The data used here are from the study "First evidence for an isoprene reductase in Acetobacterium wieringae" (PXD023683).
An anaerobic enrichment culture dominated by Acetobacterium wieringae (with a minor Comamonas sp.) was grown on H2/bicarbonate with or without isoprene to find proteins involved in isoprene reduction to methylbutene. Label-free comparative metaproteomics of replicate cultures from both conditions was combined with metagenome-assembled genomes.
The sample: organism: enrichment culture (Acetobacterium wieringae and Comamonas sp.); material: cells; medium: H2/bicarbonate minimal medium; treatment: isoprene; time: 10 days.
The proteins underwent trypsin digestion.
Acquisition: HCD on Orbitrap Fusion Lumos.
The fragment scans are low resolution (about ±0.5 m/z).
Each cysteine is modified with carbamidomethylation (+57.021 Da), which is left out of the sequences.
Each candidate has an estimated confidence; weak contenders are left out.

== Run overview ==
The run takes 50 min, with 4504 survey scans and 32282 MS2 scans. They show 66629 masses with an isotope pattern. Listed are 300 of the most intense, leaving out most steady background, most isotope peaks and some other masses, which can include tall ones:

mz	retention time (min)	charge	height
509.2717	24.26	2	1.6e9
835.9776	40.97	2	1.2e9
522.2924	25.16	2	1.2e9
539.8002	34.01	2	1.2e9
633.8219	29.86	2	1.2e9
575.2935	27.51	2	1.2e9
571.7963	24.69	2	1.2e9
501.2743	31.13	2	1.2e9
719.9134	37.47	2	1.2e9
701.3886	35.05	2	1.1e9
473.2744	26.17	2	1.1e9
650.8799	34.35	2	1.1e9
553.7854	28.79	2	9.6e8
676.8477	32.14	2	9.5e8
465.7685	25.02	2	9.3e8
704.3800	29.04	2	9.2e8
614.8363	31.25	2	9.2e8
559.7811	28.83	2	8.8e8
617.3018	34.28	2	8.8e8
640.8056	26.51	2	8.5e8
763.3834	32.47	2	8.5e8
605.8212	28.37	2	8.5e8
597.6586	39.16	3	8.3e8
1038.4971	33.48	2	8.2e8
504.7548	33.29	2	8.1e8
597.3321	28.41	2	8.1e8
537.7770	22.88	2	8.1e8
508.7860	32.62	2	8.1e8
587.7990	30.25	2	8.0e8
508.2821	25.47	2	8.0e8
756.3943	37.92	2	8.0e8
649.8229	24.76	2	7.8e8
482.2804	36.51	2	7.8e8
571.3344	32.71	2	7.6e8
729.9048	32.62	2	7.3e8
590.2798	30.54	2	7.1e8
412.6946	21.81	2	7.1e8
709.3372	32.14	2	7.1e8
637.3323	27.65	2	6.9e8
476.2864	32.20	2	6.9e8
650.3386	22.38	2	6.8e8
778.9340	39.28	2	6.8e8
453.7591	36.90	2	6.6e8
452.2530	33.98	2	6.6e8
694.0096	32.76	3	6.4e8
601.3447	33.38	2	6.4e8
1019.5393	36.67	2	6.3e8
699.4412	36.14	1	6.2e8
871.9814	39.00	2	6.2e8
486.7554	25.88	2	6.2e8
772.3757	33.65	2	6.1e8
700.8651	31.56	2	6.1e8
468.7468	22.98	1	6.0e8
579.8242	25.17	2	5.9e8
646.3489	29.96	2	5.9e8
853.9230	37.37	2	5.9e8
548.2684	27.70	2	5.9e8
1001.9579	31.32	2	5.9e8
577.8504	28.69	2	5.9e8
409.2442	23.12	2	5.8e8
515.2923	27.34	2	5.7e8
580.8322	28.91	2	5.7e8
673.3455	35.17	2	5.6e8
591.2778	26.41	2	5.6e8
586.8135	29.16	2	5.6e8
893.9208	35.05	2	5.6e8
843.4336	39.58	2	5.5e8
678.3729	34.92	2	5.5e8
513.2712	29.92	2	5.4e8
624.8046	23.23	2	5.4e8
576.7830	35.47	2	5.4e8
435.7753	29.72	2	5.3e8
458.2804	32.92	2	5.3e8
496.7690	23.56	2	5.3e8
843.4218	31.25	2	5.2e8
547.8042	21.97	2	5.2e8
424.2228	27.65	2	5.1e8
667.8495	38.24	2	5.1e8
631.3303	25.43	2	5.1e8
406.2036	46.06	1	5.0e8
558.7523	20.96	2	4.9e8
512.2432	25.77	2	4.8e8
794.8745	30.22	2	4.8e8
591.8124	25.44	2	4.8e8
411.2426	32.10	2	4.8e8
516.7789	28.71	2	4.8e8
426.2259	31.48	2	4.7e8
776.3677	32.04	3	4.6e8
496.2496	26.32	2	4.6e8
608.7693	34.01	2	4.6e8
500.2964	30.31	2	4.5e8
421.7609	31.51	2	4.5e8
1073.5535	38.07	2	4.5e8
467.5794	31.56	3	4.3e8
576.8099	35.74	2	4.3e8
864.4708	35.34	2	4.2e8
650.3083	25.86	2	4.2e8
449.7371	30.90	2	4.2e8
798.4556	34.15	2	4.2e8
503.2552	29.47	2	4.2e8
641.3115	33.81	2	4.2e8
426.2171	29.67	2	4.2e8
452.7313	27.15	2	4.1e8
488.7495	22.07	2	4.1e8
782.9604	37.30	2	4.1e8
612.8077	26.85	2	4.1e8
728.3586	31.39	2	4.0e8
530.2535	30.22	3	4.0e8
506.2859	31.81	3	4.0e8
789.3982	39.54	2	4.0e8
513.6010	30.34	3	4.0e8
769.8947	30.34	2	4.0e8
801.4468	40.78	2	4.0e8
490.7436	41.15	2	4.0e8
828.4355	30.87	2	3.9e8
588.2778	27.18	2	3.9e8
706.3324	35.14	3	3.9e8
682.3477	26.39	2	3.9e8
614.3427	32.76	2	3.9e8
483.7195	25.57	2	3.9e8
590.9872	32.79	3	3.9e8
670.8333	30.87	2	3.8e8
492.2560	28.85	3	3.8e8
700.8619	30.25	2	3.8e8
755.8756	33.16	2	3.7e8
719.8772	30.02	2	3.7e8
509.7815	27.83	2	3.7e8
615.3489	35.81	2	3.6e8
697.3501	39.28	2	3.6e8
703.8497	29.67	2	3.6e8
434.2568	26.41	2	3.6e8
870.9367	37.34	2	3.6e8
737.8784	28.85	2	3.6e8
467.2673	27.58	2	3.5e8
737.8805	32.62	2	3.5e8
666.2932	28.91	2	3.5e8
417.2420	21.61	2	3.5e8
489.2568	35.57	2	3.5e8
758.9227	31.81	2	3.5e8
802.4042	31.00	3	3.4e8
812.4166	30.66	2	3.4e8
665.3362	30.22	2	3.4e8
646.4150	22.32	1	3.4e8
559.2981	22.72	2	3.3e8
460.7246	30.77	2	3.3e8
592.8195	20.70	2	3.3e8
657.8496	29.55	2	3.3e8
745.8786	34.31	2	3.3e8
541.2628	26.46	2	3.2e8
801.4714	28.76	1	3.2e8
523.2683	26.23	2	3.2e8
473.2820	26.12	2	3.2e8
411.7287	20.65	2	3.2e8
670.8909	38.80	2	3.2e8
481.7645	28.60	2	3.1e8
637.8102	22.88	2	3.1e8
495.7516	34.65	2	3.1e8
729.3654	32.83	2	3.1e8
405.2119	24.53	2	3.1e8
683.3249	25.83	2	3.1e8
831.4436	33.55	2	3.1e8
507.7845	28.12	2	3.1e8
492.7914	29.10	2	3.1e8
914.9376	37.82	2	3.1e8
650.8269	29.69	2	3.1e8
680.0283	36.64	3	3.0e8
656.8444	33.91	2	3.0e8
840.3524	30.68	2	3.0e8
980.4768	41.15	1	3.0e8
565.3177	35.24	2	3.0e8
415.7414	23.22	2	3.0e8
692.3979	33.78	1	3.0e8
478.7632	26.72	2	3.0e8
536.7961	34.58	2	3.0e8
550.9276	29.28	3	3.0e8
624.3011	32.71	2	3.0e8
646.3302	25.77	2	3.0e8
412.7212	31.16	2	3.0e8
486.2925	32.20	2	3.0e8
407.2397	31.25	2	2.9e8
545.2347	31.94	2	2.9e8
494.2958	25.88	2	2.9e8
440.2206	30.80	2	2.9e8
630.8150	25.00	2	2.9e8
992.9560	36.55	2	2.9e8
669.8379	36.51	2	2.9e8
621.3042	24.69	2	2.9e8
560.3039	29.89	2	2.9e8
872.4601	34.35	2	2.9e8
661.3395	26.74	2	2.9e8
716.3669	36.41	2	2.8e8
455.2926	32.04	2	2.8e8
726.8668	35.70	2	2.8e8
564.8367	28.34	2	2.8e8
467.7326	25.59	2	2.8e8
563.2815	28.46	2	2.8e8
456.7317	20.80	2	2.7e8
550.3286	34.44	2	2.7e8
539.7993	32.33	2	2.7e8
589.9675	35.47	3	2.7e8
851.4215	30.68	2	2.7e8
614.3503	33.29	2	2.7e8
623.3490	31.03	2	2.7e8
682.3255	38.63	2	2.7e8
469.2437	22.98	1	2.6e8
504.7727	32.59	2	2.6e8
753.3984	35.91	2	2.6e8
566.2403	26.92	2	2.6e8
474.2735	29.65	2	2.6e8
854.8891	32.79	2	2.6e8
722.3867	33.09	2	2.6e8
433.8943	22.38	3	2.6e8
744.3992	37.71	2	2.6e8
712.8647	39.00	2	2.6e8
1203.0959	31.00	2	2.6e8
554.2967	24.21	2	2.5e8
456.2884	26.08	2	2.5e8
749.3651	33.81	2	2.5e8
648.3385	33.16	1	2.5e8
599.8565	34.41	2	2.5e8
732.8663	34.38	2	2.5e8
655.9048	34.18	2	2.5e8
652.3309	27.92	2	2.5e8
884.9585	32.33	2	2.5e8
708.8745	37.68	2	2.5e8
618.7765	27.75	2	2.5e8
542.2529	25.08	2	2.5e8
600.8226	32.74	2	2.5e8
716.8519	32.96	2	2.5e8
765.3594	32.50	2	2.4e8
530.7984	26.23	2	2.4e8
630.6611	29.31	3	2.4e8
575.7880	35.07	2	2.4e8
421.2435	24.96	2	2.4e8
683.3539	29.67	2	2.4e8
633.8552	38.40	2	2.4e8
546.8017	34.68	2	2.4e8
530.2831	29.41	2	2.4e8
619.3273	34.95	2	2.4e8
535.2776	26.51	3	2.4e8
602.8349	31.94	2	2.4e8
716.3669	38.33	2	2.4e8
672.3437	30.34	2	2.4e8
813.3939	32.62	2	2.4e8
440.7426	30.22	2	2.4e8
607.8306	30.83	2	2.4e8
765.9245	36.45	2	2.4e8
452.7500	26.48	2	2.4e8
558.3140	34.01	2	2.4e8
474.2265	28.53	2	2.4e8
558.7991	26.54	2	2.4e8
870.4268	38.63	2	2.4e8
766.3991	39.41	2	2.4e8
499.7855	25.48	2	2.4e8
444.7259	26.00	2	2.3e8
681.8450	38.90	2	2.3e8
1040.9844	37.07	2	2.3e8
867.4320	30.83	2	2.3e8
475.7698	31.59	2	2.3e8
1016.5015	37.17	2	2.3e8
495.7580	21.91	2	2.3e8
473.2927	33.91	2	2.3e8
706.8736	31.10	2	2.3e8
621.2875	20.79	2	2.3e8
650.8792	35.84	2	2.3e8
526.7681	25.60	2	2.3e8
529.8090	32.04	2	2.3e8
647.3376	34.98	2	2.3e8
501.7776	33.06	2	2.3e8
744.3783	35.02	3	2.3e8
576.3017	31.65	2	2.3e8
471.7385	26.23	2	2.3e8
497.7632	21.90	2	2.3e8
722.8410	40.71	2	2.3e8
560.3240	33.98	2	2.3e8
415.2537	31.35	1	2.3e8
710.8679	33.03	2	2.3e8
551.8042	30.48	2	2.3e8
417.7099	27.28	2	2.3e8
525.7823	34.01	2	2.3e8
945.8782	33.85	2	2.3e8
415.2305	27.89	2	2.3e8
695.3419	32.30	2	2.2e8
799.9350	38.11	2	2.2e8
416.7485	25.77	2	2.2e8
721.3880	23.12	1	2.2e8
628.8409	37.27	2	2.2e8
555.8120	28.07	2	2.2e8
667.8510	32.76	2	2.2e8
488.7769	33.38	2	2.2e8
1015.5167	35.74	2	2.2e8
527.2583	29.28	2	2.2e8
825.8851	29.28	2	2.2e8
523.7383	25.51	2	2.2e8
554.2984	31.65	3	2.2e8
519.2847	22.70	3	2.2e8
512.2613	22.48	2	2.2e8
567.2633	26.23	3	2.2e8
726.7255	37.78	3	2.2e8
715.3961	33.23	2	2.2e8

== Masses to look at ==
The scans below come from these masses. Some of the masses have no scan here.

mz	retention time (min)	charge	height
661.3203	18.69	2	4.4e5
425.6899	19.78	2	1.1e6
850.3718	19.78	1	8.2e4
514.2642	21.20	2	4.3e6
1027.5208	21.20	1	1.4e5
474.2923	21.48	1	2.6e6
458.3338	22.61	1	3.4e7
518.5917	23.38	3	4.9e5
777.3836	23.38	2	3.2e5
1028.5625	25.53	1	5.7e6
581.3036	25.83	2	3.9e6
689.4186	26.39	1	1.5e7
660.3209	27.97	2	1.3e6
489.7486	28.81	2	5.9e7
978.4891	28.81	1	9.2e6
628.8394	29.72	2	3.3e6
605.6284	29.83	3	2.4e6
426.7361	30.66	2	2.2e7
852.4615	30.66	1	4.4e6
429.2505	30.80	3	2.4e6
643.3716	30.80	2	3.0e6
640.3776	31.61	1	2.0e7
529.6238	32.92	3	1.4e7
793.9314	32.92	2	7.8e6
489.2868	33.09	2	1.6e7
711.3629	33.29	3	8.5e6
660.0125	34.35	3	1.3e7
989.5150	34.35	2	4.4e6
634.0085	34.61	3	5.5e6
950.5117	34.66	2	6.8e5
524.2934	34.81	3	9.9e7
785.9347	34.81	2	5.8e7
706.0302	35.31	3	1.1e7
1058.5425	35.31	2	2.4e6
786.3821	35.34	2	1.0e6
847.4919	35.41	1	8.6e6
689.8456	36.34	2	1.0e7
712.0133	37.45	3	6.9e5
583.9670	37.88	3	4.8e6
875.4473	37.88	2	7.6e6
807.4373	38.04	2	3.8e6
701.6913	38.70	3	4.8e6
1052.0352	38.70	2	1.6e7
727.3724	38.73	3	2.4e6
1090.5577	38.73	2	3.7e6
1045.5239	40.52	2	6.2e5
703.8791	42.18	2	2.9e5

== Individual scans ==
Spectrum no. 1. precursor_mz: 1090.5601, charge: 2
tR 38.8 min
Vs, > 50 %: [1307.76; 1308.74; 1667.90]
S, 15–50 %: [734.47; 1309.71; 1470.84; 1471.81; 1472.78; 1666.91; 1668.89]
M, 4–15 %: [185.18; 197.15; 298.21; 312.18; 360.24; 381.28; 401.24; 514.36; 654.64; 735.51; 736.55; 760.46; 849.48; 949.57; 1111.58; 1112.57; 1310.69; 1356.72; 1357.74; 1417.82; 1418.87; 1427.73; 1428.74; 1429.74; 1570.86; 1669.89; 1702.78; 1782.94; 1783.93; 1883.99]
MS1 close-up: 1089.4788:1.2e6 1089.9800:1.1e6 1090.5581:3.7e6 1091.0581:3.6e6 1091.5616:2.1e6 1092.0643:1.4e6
Putative peptide: IAITDPVYPVYVDSNVMAGR
Conf.: 0.90
Marked peaks: y12 at 1307.76, y15 at 1666.91, y7 at 734.47, y13 at 1470.84, b2 at 185.18, y10 at 1111.58, b13-H2O at 1428.74, y8 at 849.48, b4-H2O at 381.28, b13-H2O 13C at 1429.74, b3 at 298.21, y12^2 at 654.64, b5 at 514.36

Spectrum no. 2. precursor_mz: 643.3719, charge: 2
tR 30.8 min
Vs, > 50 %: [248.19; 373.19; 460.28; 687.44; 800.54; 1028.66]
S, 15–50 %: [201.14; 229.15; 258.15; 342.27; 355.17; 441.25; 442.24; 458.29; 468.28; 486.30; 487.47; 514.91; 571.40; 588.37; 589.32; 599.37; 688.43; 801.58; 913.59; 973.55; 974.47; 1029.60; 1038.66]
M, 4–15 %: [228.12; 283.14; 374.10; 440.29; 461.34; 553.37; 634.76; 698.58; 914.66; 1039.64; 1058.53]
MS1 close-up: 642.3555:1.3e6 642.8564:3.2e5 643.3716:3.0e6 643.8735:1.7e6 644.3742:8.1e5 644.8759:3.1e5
Putative peptide: SGIDIIVKPDTK
Conf.: 0.99
Marked peaks: y7 at 800.54, y4 at 460.28, b4 at 373.19, y6 at 687.44, y2 at 248.19, y9 at 1028.66, b5 at 486.30, y5 at 588.37, y7 13C at 801.58, y9 13C at 1029.60, a5 at 458.29, b10 at 1038.66, y8 at 913.59, y9^2 at 514.91, b6 at 599.37, y4-H2O at 442.24, y6 13C at 688.43, b3 at 258.15, b5-H2O at 468.28, y5 13C at 589.32, b4-H2O at 355.17, y8 13C at 914.66, b4 13C at 374.10, y4 13C at 461.34, b10 13C at 1039.64, b7 at 698.58

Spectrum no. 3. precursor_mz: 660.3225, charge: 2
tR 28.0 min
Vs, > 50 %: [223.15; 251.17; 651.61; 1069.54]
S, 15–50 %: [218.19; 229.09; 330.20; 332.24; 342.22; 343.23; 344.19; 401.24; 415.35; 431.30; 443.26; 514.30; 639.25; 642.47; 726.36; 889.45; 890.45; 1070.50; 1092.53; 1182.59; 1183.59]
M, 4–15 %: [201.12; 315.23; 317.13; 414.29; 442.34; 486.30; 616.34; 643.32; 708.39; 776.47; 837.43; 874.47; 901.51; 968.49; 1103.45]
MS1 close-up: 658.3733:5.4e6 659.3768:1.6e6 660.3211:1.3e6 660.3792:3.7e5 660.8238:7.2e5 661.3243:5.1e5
Putative peptide: HLTMENYVNAK
Conf.: 0.99
Marked peaks: y9 at 1069.54, b2 at 251.17, a2 at 223.15, prec-H2O^2 at 651.61, y9 13C at 1070.50, y2 at 218.19, y4 at 431.30, b7 at 889.45, b6 at 726.36, y3 at 332.24, y10 at 1182.59, y10 13C at 1183.59, b7 13C at 890.45, y4-NH3 at 414.29, y3-NH3 at 315.23, y7 at 837.43, y8 at 968.49, y2-NH3 at 201.12, y6 or b6-H2O at 708.39

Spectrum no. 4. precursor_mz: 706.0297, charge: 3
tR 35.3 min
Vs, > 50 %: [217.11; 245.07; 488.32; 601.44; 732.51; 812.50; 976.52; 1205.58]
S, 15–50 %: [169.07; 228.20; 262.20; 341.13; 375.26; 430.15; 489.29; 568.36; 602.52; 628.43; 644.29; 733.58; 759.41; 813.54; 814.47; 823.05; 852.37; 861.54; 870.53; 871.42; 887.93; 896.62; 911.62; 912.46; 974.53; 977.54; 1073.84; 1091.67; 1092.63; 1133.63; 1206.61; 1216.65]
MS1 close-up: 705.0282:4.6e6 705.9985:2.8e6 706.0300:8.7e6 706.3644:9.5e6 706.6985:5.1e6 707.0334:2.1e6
Putative peptide: IMVKPNEVNDDEMILLSR
Conf.: 0.99
Marked peaks: y4 at 488.32, y5 at 601.44, y6 at 732.51, a2 at 217.11, y10 at 1205.58, b7 at 812.50, b2 at 245.07, y8 at 976.52, y7 at 861.54, y10 13C at 1206.61, b7 13C at 813.54, y6 13C at 733.58, y14^2 at 823.05, b8 at 911.62, y3 at 375.26, y2 at 262.20, y8 13C at 977.54, y5 13C at 602.52, y4 13C at 489.29, y9 at 1091.67, b8 13C at 912.46, b11^2 at 628.43

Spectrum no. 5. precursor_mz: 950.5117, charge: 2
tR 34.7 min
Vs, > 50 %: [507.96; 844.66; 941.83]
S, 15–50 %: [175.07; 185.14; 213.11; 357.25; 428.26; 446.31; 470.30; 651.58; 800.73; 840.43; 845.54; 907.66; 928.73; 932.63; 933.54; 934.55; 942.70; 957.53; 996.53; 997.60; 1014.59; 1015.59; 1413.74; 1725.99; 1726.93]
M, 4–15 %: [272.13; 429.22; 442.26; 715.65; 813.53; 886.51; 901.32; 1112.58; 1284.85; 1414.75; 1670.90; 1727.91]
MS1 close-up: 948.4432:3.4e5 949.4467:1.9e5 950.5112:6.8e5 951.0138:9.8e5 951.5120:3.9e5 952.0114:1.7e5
Putative peptide: VISGIETADAIVAVDRDR
Conf.: 0.99
Marked peaks: y9^2 at 507.96, prec-H2O^2 at 941.83, y16^2 at 844.66, y12^2 at 651.58, y9 at 1014.59, y1 at 175.07, b4 at 357.25, b17 13C at 1726.93, y3 at 446.31, y3-H2O at 428.26, b17 at 1725.99, y9 13C at 1015.59, a2 at 185.14, b10 at 957.53, y9-NH3 at 997.60, b5 at 470.30, y13-NH3 at 1413.74, y9-H2O at 996.53, b2 at 213.11, y2-H2O or a3 at 272.13, y17^2 at 901.32, b9 at 886.51, a5 at 442.26, y16-NH3 at 1670.90, y10-NH3 at 1112.58, y7-NH3 at 813.53, y13-NH3 13C at 1414.75

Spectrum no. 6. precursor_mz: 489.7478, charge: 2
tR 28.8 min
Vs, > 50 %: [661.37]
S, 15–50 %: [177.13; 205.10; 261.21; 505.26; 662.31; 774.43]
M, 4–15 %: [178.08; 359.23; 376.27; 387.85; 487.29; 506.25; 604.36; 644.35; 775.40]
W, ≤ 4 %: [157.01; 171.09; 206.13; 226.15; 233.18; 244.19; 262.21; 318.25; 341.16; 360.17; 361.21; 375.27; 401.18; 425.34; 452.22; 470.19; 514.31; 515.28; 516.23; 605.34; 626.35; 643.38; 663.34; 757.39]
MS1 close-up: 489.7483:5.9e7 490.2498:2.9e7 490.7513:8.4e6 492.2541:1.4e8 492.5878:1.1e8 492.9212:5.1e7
Putative peptide: GFIGVEDNK
Conf.: 0.99
Marked peaks: y6 at 661.37, a2 at 177.13, y6 13C at 662.31, y7 at 774.43, b2 at 205.10, y2 at 261.21, y4 at 505.26, y7 13C at 775.40, y5 at 604.36, y3 at 376.27, y7^2 at 387.85, y4-H2O at 487.29, y6-NH3 at 644.35, y3-NH3 at 359.23, y4 13C at 506.25, y5 13C at 605.34, b4 at 375.27, b3 at 318.25, y6-H2O at 643.38, y7-NH3 at 757.39

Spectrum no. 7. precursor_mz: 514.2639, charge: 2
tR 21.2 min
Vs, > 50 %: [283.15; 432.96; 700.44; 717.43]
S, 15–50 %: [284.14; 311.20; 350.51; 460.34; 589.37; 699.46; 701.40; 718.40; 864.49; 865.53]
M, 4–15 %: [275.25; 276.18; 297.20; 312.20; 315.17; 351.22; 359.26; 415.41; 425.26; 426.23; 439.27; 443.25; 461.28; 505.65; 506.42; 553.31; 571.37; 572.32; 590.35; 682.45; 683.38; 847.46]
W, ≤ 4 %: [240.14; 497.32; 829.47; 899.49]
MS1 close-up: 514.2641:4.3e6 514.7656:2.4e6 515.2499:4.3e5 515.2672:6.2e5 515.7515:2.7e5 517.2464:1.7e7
Putative peptide: YFQEGQKK
Conf.: 0.99
Marked peaks: a2 at 283.15, y6 at 717.43, y6-NH3 at 700.44, y7^2 at 432.96, y7 at 864.49, y5 at 589.37, y6 13C at 718.40, y4 at 460.34, y7 13C at 865.53, y6-H2O at 699.46, y6-NH3 13C at 701.40, b2 at 311.20, y5 13C at 590.35, y5-H2O at 571.37, y6^2 at 359.26, y2 at 275.25, b3 at 439.27, y4-NH3 at 443.25, y4 13C at 461.28, y7-NH3 at 847.46

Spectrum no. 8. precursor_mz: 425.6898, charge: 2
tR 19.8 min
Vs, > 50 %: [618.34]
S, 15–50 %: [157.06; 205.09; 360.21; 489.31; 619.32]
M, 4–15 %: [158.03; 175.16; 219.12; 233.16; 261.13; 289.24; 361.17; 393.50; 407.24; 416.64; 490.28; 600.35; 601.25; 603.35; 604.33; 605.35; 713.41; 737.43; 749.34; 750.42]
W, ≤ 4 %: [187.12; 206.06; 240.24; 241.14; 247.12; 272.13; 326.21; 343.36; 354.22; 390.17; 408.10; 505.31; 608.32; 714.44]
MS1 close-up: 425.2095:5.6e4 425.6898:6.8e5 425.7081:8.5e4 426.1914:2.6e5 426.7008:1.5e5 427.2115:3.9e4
Putative peptide: TMEEANR
Conf.: 0.98
Marked peaks: y5 at 618.34, y1-H2O at 157.06, y5 13C at 619.32, a2 at 205.09, y4 at 489.31, y3 at 360.21, y6 at 749.34, y5-H2O at 600.35, b2 at 233.16, y6 13C at 750.42, y4 13C at 490.28, y1 at 175.16, y3 13C at 361.17, y2 at 289.24, y2-NH3 at 272.13

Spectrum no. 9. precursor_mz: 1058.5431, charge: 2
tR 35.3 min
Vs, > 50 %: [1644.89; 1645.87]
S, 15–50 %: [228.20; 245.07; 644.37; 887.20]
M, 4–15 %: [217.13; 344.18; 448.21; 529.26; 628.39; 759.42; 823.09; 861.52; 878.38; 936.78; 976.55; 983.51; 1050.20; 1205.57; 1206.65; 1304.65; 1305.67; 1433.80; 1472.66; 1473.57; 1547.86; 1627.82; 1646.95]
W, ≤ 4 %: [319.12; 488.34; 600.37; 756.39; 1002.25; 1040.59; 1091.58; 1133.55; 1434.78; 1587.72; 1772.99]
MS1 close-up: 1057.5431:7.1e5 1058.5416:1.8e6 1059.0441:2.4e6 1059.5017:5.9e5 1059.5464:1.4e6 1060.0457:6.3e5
The same neutral mass as scan 4, in a different charge state and at about the same time. Recurring here: that scan's b2, b11^2, y4, y7, y8, y9, y10 and y14^2.
Putative peptide: IMVKPNEVNDDEMILLSR
Conf.: 0.99
Marked peaks: y14 at 1644.89, y14 13C at 1645.87, y15^2 at 887.20, b2 at 245.07, b2-NH3 at 228.20, y14^2 at 823.09, y10 at 1205.57, y8 at 976.55, y7 at 861.52, y11 at 1304.65, a2 at 217.13, b11^2 at 628.39, y13 at 1547.86, b3 at 344.18, y14-NH3 at 1627.82, y16^2 at 936.78, y10 13C at 1206.65, y12 at 1433.80, y11 13C at 1305.67, y4 at 488.34, y9 at 1091.58, y12 13C at 1434.78, y15 at 1772.99, y17^2 at 1002.25

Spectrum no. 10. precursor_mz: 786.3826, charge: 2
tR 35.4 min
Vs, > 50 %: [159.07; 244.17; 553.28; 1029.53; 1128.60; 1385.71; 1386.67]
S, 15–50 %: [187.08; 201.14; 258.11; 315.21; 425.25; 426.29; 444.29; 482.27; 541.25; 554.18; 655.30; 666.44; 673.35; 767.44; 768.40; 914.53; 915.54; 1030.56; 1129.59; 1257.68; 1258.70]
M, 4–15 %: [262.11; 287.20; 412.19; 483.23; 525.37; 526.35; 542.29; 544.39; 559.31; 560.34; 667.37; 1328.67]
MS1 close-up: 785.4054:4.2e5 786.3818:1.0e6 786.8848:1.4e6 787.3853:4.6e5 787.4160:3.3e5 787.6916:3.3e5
Putative peptide: SVGAEVDFTIAGYDK
Conf.: 0.99
Marked peaks: y9 at 1029.53, a2 at 159.07, y13 at 1385.71, y5 at 553.28, b3 at 244.17, y10 at 1128.60, y13 13C at 1386.67, y11 at 1257.68, y4 at 482.27, y9 13C at 1030.56, y10 13C at 1129.59, y8 at 914.53, b2 at 187.08, y7 at 767.44, y6 at 666.44, b5-H2O at 426.29, y11 13C at 1258.70, y3 at 425.25, y5 13C at 554.18, y8 13C at 915.54, b4 at 315.21, b5 at 444.29, y4 13C at 483.23, y2 at 262.11, a4 at 287.20, y6 13C at 667.37, y12 at 1328.67, b6-H2O at 525.37

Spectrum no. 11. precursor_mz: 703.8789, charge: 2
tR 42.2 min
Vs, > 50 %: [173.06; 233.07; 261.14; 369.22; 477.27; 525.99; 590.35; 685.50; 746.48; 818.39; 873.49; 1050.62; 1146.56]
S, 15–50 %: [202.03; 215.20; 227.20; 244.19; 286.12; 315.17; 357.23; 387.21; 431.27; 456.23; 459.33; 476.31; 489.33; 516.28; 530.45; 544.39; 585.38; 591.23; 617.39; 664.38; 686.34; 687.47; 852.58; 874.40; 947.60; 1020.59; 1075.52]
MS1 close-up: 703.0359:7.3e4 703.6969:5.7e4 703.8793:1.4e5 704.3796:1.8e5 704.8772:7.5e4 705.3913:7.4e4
Putative peptide: unknown

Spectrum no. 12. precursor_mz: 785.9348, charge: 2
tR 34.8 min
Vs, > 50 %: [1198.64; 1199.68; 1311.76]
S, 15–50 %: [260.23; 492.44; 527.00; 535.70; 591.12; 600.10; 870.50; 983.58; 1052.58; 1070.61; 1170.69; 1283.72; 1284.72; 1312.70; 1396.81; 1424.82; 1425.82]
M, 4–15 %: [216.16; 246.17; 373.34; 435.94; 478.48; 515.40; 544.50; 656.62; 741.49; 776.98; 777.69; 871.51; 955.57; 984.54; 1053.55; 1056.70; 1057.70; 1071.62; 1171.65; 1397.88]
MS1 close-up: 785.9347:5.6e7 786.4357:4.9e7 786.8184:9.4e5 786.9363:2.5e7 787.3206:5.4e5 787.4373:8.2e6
Putative peptide: MNLRPEEISQIIK
Conf.: 0.99
Marked peaks: b10 at 1198.64, b11 at 1311.76, b10 13C at 1199.68, a11 at 1283.72, b11 13C at 1312.70, b7 at 870.50, y2 at 260.23, b12 at 1424.82, b8 at 983.58, b9 at 1070.61, b10^2 at 600.10, b8^2 at 492.44, a12 at 1396.81, b12 13C at 1425.82, a10 at 1170.69, b9-H2O at 1052.58, y9 at 1056.70, b11^2 at 656.62, b4 at 515.40, b7 13C at 871.51, b8 13C at 984.54, b9 13C at 1071.62, b7^2 at 435.94, y3 at 373.34, b2 at 246.17, y9 13C at 1057.70, b6 at 741.49, a8 at 955.57, prec-H2O^2 at 776.98

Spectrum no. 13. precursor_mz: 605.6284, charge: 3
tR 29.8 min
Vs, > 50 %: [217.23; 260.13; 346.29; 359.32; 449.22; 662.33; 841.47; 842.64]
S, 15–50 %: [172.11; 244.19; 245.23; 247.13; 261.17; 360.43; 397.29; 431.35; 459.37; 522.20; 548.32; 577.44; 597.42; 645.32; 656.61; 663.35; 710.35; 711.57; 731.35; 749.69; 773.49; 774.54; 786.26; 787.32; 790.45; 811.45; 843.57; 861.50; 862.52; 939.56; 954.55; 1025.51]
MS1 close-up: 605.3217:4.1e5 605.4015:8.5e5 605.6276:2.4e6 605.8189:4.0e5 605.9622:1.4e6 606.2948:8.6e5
Putative peptide: MLMQHAELAQNVGMNK
Conf.: 0.99
Marked peaks: a2 at 217.23, y4 at 449.22, b7 at 841.47, y6 at 662.33, y7 at 790.45, y12^2 at 656.61, y2 at 261.17, b10^2 at 577.44, y14^2 at 786.26, y8 at 861.50, b2 at 245.23, b9 at 1025.51, y2-NH3 at 244.19, b8 at 954.55, y8^2 or y4-H2O at 431.35, y6 13C at 663.35, y8 13C at 862.52, y5 at 548.32, y6-NH3 at 645.32

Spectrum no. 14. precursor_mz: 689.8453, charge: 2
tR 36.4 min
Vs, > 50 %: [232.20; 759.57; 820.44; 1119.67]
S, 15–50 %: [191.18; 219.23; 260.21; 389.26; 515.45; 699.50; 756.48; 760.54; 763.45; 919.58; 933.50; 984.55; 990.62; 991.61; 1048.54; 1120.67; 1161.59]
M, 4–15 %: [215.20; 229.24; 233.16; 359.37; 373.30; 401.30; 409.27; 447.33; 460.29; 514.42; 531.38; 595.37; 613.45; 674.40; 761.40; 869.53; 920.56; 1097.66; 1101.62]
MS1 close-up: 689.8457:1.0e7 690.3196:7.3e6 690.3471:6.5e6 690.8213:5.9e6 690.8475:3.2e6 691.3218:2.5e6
Putative peptide: CVEACPFGVLVK
Conf.: 0.90
Marked peaks: a2 at 232.20, y10 at 1119.67, y7 at 759.57, y10 13C at 1120.67, b2 at 260.21, y9 at 990.62, b3 at 389.26, y8 at 919.58, y7 13C at 760.54, y9 13C at 991.61, y5 at 515.45, b4 at 460.29, y8 13C at 920.56, y3 at 359.37, y10-H2O at 1101.62, y2-NH3 at 229.24

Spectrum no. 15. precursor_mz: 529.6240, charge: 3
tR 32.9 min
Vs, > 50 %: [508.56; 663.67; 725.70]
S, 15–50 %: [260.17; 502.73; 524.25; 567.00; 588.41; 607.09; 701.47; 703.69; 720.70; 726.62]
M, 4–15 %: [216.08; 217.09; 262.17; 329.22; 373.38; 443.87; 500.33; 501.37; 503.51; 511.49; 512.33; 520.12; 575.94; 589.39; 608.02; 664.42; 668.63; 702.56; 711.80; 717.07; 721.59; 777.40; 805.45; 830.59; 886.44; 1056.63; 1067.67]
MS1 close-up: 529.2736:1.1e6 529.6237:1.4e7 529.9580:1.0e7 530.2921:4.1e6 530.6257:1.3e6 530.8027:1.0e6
Compared with scan 12, the neutral mass is about 16.00 Da heavier. Recurring here: that scan's y2, y3 and y9. Moved by the same mass, divided by the ion's charge: that scan's b2 to 262.17, b7 to 886.44, b7^2 to 443.87, b8^2 to 500.33.
Putative peptide: M(+15.99)NLRPEEISQIIK
Conf.: 0.99
Marked peaks: y11^2 at 663.67, y12^2 at 720.70, y5 at 588.41, y10^2 at 607.09, y6 at 701.47, y2 at 260.17, y4 at 501.37, y5 13C at 589.39, b7 at 886.44, b7^2 at 443.87, y9 at 1056.63, b8^2 at 500.33, y3 at 373.38, b2 at 262.17, y7 at 830.59, y6 13C at 702.56

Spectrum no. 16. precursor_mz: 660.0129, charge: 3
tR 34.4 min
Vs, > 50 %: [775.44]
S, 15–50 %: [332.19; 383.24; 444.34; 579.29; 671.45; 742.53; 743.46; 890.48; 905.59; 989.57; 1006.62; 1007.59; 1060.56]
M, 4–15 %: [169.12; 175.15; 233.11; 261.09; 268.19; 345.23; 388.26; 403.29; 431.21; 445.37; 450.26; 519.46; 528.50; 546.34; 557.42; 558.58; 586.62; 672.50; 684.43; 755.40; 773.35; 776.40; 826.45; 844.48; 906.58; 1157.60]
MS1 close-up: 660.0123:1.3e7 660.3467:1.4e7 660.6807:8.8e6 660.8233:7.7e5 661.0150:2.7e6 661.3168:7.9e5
Putative peptide: EEKDSLAAQTYANIVAVR
Conf.: 0.99
Marked peaks: y7 at 742.53, y9-NH3 at 989.57, y6 at 671.45, y8 at 905.59, y9 at 1006.62, y4 at 444.34, y7 13C at 743.46, y9 13C at 1007.59, b7-H2O at 755.40, y8 13C at 906.58, y6 13C at 672.50, y3 at 345.23, y5 at 557.42, b10-H2O^2 at 528.50, y4 13C at 445.37, b7 at 773.35, b6-H2O at 684.43, y1 at 175.15, b8 at 844.48, b8-H2O at 826.45

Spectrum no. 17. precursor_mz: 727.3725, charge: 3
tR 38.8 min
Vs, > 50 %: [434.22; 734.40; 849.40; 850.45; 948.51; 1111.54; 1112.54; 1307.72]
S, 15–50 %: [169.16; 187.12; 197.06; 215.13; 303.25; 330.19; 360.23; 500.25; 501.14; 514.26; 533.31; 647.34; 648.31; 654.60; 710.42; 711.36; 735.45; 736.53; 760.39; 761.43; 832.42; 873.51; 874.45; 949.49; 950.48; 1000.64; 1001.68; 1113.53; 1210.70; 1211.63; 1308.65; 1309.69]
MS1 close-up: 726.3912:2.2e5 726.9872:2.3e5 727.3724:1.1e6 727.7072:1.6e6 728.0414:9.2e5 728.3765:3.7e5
Same neutral mass as scan 1, in a different charge state and at about the same time. Shared peaks include scan 1's b5, y7, y8, y10, y12 and y12^2.
Putative peptide: IAITDPVYPVYVDSNVMAGR
Conf.: 0.99
Marked peaks: y8 at 849.40, y10 at 1111.54, y9 at 948.51, y10 13C at 1112.54, y7 at 734.40, y4 at 434.22, y12 at 1307.72, y8 13C at 850.45, b8 at 873.51, b7 at 710.42, y12 13C at 1308.65, y7 13C at 735.45, b8 13C at 874.45, y12^2 at 654.60, y6 at 647.34, y9 13C at 949.49, y5 at 533.31, b7 13C at 711.36, y11 at 1210.70, y2-NH3 at 215.13, b5 at 514.26, y8-NH3 at 832.42, y3 at 303.25

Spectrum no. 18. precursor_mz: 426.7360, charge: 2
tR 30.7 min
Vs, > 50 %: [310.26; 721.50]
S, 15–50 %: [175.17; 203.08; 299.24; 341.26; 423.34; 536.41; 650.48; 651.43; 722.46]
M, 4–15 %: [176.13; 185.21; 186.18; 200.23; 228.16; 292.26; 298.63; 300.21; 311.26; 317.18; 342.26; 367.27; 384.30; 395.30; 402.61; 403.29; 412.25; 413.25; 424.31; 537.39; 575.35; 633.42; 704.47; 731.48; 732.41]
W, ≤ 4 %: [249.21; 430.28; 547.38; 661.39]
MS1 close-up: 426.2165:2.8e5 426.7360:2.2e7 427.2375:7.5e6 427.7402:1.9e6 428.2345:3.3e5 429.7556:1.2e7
Putative peptide: MANLLYK
Conf.: 0.99
Marked peaks: y6 at 721.50, y2 at 310.26, y6 13C at 722.46, y5 at 650.48, a2 at 175.17, b3-H2O at 299.24, y3 at 423.34, y5 13C at 651.43, b2 at 203.08, y4 at 536.41, b4-H2O at 412.25, b3 at 317.18, y5-NH3 at 633.42, y2-H2O at 292.26, y6-NH3 at 704.47, y3 13C at 424.31, b2-H2O at 185.21, y4 13C at 537.39, b4 at 430.28

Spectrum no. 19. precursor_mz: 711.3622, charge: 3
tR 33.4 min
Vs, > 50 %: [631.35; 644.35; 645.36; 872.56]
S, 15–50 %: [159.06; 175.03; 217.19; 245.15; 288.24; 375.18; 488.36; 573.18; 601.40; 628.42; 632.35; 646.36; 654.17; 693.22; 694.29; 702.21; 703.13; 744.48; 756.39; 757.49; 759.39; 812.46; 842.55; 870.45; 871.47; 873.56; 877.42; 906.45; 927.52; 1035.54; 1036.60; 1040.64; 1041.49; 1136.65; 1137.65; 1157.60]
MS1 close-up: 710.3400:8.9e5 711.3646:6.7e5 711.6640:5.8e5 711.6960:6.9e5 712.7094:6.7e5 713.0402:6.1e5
Against scan 9, the neutral mass is about 15.99 Da heavier. The peaks in common include scan 9's b2, b11^2 and y4. Shifted by that mass: that scan's y7 to 877.42.
Putative peptide: IMVKPNEVNDDEM(+15.99)ILLSR
Conf.: 0.90
Marked peaks: b15-H2O^2 at 870.45, y4 at 488.36, a2 at 217.19, y5 at 601.40, b11^2 at 628.42, y3 at 375.18, y1 at 175.03, b12^2 at 693.22, b7 at 812.46, b13-H2O^2 at 757.49, y7 at 877.42, b2 at 245.15

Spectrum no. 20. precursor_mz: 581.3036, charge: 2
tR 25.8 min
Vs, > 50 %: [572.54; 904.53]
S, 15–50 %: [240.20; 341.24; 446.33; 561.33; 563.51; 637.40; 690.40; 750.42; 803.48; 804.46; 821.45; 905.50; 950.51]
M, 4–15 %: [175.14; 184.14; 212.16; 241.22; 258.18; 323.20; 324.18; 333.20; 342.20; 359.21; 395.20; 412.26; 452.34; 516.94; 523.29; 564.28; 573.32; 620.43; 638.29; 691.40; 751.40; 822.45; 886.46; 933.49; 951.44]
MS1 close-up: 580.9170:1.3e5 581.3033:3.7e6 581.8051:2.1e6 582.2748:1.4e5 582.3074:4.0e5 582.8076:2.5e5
Putative peptide: EKTLEDLGEK
Conf.: 0.99
Marked peaks: prec-H2O^2 at 572.54, y8 at 904.53, b2-H2O at 240.20, y8 13C at 905.50, y7 at 803.48, y6 at 690.40, y4 at 446.33, y5 at 561.33, y7 13C at 804.46, b3-H2O at 341.24, y9^2 at 516.94, y3 at 333.20, b8 at 886.46, b2 at 258.18, y6 13C at 691.40, b3 at 359.21

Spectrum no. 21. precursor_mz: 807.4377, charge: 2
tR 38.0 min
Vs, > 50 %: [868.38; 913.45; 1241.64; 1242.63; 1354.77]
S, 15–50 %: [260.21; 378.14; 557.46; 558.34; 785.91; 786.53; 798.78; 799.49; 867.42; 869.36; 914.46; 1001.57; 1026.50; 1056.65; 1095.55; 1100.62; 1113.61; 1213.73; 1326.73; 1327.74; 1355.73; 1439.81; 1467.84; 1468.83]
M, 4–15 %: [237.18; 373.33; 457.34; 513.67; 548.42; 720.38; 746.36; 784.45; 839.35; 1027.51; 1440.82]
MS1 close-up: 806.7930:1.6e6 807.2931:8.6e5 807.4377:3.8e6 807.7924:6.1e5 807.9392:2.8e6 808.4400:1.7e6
Relative to scan 12, this peptide measures about 43.01 Da heavier. The peaks in common include that scan's y2, y3 and y9. Shifted by that mass, divided by the ion's charge: that scan's b4 to 558.34, b6 to 784.45, b7 to 913.45, b7^2 to 457.34, b8 to 1026.50.
Putative peptide: (+43.01)-MNLRPEEISQIIK
Conf.: 0.85
Also possible: another sequence or form (confidence 0.15)
Marked peaks: b10 at 1241.64, b11 at 1354.77, b7 at 913.45, b10 13C at 1242.63, a11 at 1326.73, b8 at 1026.50, y2 at 260.21, b11 13C at 1355.73, prec-H2O^2 at 798.78, b9 at 1113.61, b12 at 1467.84, b4 at 558.34, b7 13C at 914.46, b9-H2O at 1095.55, y12 at 1439.81, b9^2 at 557.46, y9 at 1056.65, b12 13C at 1468.83, b8 13C at 1027.51, y12 13C at 1440.82, y3 at 373.33, b7^2 at 457.34, b6 at 784.45, y12^2 at 720.38

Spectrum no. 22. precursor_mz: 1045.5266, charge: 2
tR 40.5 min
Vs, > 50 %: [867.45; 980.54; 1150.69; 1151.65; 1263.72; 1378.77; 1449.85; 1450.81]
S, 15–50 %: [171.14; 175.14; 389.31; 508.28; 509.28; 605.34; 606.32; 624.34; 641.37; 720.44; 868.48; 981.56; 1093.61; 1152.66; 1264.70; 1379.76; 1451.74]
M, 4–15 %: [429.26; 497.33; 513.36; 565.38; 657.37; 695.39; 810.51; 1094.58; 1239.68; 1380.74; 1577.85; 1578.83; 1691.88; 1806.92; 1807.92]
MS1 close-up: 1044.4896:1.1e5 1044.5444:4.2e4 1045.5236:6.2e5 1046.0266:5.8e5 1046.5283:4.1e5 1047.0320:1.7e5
Putative peptide: AVLDNQADLGIIFDTDVDR
Conf.: 0.99
Marked peaks: y10 at 1150.69, y8 at 980.54, y7 at 867.45, y10 13C at 1151.65, y12 at 1378.77, y13 at 1449.85, y13 13C at 1450.81, y11 at 1263.72, y8 13C at 981.56, y12 13C at 1379.76, y5 at 605.34, y11 13C at 1264.70, y7 13C at 868.48, y6 at 720.44, y9 at 1093.61, y1 at 175.14, b6-NH3 at 624.34, y3 at 389.31, b2 at 171.14, y5 13C at 606.32, b6 at 641.37, y9 13C at 1094.58, b8-NH3 at 810.51, y16 13C at 1807.92, y14 at 1577.85, b7-NH3 at 695.39, y15 at 1691.88, y16 at 1806.92, y14 13C at 1578.83, b5 at 513.36

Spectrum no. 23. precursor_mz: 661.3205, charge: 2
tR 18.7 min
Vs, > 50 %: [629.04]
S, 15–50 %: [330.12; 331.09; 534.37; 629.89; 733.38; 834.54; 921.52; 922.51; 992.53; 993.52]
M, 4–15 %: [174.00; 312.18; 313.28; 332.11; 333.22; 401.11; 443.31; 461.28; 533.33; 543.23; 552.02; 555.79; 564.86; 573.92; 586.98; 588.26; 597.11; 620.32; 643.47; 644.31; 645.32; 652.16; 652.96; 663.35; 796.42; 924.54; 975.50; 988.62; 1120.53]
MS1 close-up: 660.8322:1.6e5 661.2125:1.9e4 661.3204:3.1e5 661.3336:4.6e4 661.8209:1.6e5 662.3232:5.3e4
Putative peptide: NSQASTAQTTNAK
Conf.: 0.99
Marked peaks: y10 at 992.53, y9 at 921.52, y10 13C at 993.52, y9 13C at 922.51, y8 at 834.54, y7 at 733.38, y5 at 534.37, b3 at 330.12, prec-H2O^2 at 652.16, b3-NH3 at 313.28, y11-H2O^2 at 552.02, b3-H2O at 312.18, b4 at 401.11, y6-H2O at 644.31, b7-NH3 at 643.47, y11 at 1120.53, a2 at 174.00, y9^2 at 461.28, y10-NH3 at 975.50

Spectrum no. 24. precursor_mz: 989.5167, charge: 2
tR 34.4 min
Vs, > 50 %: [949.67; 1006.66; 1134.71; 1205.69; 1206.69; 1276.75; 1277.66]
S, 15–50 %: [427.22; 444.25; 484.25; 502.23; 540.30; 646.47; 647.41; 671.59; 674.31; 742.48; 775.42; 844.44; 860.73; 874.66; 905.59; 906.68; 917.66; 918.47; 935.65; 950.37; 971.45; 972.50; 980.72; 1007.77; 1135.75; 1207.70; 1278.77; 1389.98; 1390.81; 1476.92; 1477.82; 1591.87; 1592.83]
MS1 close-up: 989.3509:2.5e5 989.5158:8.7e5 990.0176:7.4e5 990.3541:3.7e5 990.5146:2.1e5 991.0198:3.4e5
Same neutral mass as scan 16, at another charge and at about the same time. The peaks in common include that scan's b8, y4, y6, y7, y8 and y9.
Putative peptide: EEKDSLAAQTYANIVAVR
Conf.: 0.99
Marked peaks: y11 at 1205.69, y12 at 1276.75, y12 13C at 1277.66, y9 at 1006.66, y11 13C at 1206.69, y10 at 1134.71, prec-H2O^2 at 980.72, y13 at 1389.98, y4 at 444.25, y8 at 905.59, y9 13C at 1007.77, b9 at 972.50, y16^2 at 860.73, y15 at 1591.87, y14 13C at 1477.82, y15 13C at 1592.83, b4-H2O at 484.25, y8 13C at 906.68, y14 at 1476.92, a6 at 674.31, y6 at 671.59, y7 at 742.48, y5-NH3 at 540.30, b4 at 502.23, y4-NH3 at 427.22, b8 at 844.44, y13 13C at 1390.81

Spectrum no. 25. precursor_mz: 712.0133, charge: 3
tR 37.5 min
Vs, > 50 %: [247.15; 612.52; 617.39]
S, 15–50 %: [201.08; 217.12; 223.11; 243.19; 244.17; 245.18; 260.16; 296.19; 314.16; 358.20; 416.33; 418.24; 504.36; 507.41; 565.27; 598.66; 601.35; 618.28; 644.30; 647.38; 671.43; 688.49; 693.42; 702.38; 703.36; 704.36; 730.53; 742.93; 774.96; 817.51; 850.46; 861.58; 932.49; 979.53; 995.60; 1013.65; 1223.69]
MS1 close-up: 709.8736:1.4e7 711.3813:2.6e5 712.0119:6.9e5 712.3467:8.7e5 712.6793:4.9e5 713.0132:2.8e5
Putative peptide: YSSYLKDDTEAMIIEDLK
Conf.: 0.90
Marked peaks: y5 at 617.39, y6 at 730.53, y8 at 932.49, y7 at 861.58, y4 at 504.36, a2 at 223.11, y5 13C at 618.28, y14^2 at 817.51, y2 at 260.16

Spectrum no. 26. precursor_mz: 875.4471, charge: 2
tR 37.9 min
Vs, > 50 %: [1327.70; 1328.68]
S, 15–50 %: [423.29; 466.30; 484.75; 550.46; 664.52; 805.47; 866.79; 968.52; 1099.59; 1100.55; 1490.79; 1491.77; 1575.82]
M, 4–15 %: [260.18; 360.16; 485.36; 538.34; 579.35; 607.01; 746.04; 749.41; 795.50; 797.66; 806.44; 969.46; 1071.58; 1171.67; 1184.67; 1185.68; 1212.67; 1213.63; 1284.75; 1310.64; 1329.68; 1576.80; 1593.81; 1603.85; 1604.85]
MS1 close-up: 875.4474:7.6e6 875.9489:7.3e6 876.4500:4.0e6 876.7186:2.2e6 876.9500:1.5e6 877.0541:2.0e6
Putative peptide: RPPDLPEYMIDYIK
Conf.: 0.99
Marked peaks: b11 at 1327.70, b11 13C at 1328.68, b12 at 1490.79, b9 at 1099.59, b8 at 968.52, b9^2 at 550.46, b7 at 805.47, b12 13C at 1491.77, b4 at 466.30, b11^2 at 664.52, y3 at 423.29, b8^2 at 484.75, b9 13C at 1100.55, prec-H2O^2 at 866.79, y13-H2O or a13 at 1575.82, b13 at 1603.85, y2 at 260.18, b8 13C at 969.46, b5 at 579.35, y4 at 538.34, a10 at 1184.67, b13 13C at 1604.85, b10 at 1212.67, b10^2 at 607.01, y10 at 1284.75, b7 13C at 806.44, y9 at 1171.67, b10 13C at 1213.63, a9 at 1071.58, y13^2 at 797.66, y13 at 1593.81, b11-NH3 at 1310.64, b12^2 at 746.04

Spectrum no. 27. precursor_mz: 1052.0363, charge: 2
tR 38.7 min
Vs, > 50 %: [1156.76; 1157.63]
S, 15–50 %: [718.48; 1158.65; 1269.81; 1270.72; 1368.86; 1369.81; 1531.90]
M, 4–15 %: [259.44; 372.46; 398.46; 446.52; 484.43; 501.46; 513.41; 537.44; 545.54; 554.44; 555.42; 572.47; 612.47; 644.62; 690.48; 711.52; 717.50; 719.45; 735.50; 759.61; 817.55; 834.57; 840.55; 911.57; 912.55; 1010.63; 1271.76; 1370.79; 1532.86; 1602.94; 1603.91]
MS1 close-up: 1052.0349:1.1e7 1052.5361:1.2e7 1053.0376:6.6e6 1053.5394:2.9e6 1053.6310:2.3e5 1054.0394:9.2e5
Putative peptide: SGNLEAYVLPNADDVVEAVK
Conf.: 0.99
Marked peaks: y11 at 1156.76, y11 13C at 1157.63, y12 at 1269.81, y12 13C at 1270.72, y13 at 1368.86, y13 13C at 1369.81, y14 at 1531.90, b7-NH3 at 718.48, y14 13C at 1532.86, b6-NH3 at 555.42, b7 at 735.50, b3 at 259.44, b6 at 572.47, b8-NH3 at 817.55, b8 at 834.57, y15 at 1602.94, y15 13C at 1603.91, y5 at 545.54, b5-NH3 at 484.43, b4 at 372.46, b6-H2O at 554.44, y4 at 446.52, b5 at 501.46, y6 at 644.62, y7 at 759.61, b7-H2O at 717.50, b7-NH3 13C at 719.45

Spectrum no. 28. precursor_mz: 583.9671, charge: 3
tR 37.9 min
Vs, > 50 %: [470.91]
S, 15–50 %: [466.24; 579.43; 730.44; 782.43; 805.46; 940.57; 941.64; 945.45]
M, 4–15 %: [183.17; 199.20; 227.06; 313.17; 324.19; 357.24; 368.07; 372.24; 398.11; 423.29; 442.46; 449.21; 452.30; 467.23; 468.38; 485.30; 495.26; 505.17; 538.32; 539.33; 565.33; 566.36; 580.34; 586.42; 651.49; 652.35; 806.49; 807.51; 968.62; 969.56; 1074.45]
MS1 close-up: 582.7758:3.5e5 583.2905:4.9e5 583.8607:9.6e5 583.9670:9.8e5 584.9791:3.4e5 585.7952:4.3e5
Same neutral mass as scan 26, at another charge and at about the same time. Recurring here: that scan's b4, b5, b7, b8, y3 and y4.
Putative peptide: RPPDLPEYMIDYIK
Conf.: 0.99
Marked peaks: b5 at 579.43, b7 at 805.46, b4 at 466.24, y7 at 945.45, y6 at 782.43, b5 13C at 580.34, y5 at 651.49, y3 at 423.29, b7 13C at 806.49, b4 13C at 467.23, y4 at 538.32, b4-NH3 at 449.21, y9^2 at 586.42, b8 at 968.62, y8 at 1074.45

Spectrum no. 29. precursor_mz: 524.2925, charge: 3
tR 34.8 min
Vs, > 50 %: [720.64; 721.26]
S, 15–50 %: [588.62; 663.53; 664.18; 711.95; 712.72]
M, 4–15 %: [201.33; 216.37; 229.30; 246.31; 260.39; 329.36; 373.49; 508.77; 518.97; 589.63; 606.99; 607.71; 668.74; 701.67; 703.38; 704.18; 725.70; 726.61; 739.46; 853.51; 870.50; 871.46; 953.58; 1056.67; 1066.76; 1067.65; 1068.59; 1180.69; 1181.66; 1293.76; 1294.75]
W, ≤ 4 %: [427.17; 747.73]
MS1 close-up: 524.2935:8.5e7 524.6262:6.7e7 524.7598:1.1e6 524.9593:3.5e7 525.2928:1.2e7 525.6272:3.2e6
Same neutral mass as scan 12, in a different charge state and at about the same time. Recurring here: that scan's b2, b7, y2, y3 and y9.
Putative peptide: MNLRPEEISQIIK
Conf.: 0.99
Marked peaks: y12^2 at 720.64, y11^2 at 663.53, y5 at 588.62, b7 at 870.50, b10-H2O at 1180.69, y2 at 260.39, y10^2 at 606.99, b2 at 246.31, y6 at 701.67, b10-H2O 13C at 1181.66, y5 13C at 589.63, y9 at 1056.67, b7 13C at 871.46, b11-H2O at 1293.76, y3 at 373.49, b11-H2O 13C at 1294.75, b2-NH3 at 229.30

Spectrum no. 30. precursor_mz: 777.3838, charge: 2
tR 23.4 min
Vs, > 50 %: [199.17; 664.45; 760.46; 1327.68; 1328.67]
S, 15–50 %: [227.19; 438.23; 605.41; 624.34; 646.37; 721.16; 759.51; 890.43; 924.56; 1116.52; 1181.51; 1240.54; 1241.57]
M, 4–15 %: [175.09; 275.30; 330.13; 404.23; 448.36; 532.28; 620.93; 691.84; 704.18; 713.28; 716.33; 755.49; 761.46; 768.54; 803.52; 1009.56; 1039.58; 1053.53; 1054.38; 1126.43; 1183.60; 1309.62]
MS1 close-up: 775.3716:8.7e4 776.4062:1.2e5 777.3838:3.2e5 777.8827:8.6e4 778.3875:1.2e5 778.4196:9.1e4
Putative peptide: IISGGSDYHADYKK
Conf.: 0.99
Marked peaks: y12 at 1327.68, y12 13C at 1328.67, y12^2 at 664.45, a2 at 199.17, b2 at 227.19, y13^2 at 721.16, y7 at 924.56, y3 at 438.23, y5 at 624.34, b11 at 1116.52, y11 at 1240.54, y6 at 761.46, y12-H2O at 1309.62, y11^2 at 620.93, y8 at 1039.58, prec-H2O^2 at 768.54, y2 at 275.30, y9 at 1126.43, y10 at 1183.60

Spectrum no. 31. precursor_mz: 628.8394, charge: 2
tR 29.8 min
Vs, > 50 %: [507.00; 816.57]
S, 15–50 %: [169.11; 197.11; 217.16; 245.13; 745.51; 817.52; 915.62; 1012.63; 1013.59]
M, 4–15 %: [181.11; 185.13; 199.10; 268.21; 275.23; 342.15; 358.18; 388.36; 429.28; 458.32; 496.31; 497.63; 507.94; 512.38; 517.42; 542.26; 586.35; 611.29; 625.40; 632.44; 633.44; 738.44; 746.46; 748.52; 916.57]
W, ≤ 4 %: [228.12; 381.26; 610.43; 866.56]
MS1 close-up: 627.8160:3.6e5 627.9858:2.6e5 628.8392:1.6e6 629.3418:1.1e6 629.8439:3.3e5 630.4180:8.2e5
Putative peptide: DEPVAIDEIKK
Conf.: 0.99
Marked peaks: y9^2 at 507.00, y7 at 816.57, y9 at 1012.63, y7 13C at 817.52, y8 at 915.62, a2 at 217.16, y6 at 745.51, y9 13C at 1013.59, b2 at 245.13, y5 at 632.44, y8 13C at 916.57, y2 at 275.23, b3 at 342.15, b6 at 625.40, y6 13C at 746.46, y4 at 517.42, b5 at 512.38, y5 13C at 633.44, y8^2 at 458.32, y3 at 388.36, b2-NH3 at 228.12

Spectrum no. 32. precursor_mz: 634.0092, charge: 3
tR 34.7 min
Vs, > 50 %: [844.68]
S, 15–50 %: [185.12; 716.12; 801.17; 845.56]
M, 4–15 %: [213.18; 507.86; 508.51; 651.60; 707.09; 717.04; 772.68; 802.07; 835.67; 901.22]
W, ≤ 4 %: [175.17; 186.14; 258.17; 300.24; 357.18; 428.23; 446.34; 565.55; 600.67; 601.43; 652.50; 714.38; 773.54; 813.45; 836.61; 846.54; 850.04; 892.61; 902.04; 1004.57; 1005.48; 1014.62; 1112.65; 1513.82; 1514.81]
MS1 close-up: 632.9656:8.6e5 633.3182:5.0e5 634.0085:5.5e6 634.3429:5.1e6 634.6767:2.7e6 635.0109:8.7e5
Same neutral mass as scan 5, in a different charge state and at about the same time. The peaks in common include scan 5's b2, y1, y3, y9, y9^2, y12^2, y16^2 and y17^2.
Putative peptide: VISGIETADAIVAVDRDR
Conf.: 0.99
Marked peaks: y16^2 at 844.68, y13^2 at 716.12, a2 at 185.12, y15^2 at 801.17, y12^2 at 651.60, y9^2 at 507.86, y14^2 at 772.68, b2 at 213.18, y16-H2O^2 at 835.67, y13-H2O^2 at 707.09, y17^2 at 901.22, y1 at 175.17, y11^2 at 600.67, y7-NH3 at 813.45, y3 at 446.34, b3 at 300.24, y9 at 1014.62

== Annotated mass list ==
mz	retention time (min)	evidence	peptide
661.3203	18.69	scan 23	NSQASTAQTTNAK
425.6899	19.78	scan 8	TMEEANR
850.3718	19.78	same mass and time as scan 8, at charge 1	TMEEANR
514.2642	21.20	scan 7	YFQEGQKK
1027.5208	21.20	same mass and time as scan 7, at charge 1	YFQEGQKK
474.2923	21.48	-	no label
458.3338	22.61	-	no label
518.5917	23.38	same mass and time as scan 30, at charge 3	IISGGSDYHADYKK
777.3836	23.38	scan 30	IISGGSDYHADYKK
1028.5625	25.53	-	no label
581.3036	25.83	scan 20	EKTLEDLGEK
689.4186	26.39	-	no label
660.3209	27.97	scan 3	HLTMENYVNAK
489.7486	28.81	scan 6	GFIGVEDNK
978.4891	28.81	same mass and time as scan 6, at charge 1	GFIGVEDNK
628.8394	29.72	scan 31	DEPVAIDEIKK
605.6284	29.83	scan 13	MLMQHAELAQNVGMNK
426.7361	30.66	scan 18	MANLLYK
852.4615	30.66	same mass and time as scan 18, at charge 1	MANLLYK
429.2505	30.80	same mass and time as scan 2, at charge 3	SGIDIIVKPDTK
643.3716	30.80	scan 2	SGIDIIVKPDTK
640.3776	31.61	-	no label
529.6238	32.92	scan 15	M(+15.99)NLRPEEISQIIK
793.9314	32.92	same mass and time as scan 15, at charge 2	M(+15.99)NLRPEEISQIIK
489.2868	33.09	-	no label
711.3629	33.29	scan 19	IMVKPNEVNDDEM(+15.99)ILLSR
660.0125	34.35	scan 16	EEKDSLAAQTYANIVAVR
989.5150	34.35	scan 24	EEKDSLAAQTYANIVAVR
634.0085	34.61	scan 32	VISGIETADAIVAVDRDR
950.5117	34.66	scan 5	VISGIETADAIVAVDRDR
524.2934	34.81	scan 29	MNLRPEEISQIIK
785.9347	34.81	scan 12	MNLRPEEISQIIK
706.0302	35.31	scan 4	IMVKPNEVNDDEMILLSR
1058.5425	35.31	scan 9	IMVKPNEVNDDEMILLSR
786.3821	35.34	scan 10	SVGAEVDFTIAGYDK
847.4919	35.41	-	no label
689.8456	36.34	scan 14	CVEACPFGVLVK
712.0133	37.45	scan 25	YSSYLKDDTEAMIIEDLK
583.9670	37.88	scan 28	RPPDLPEYMIDYIK
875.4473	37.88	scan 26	RPPDLPEYMIDYIK
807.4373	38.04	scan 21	(+43.01)-MNLRPEEISQIIK
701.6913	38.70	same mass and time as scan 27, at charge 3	SGNLEAYVLPNADDVVEAVK
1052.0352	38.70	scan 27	SGNLEAYVLPNADDVVEAVK
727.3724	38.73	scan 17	IAITDPVYPVYVDSNVMAGR
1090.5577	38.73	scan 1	IAITDPVYPVYVDSNVMAGR
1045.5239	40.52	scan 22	AVLDNQADLGIIFDTDVDR
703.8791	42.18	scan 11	no label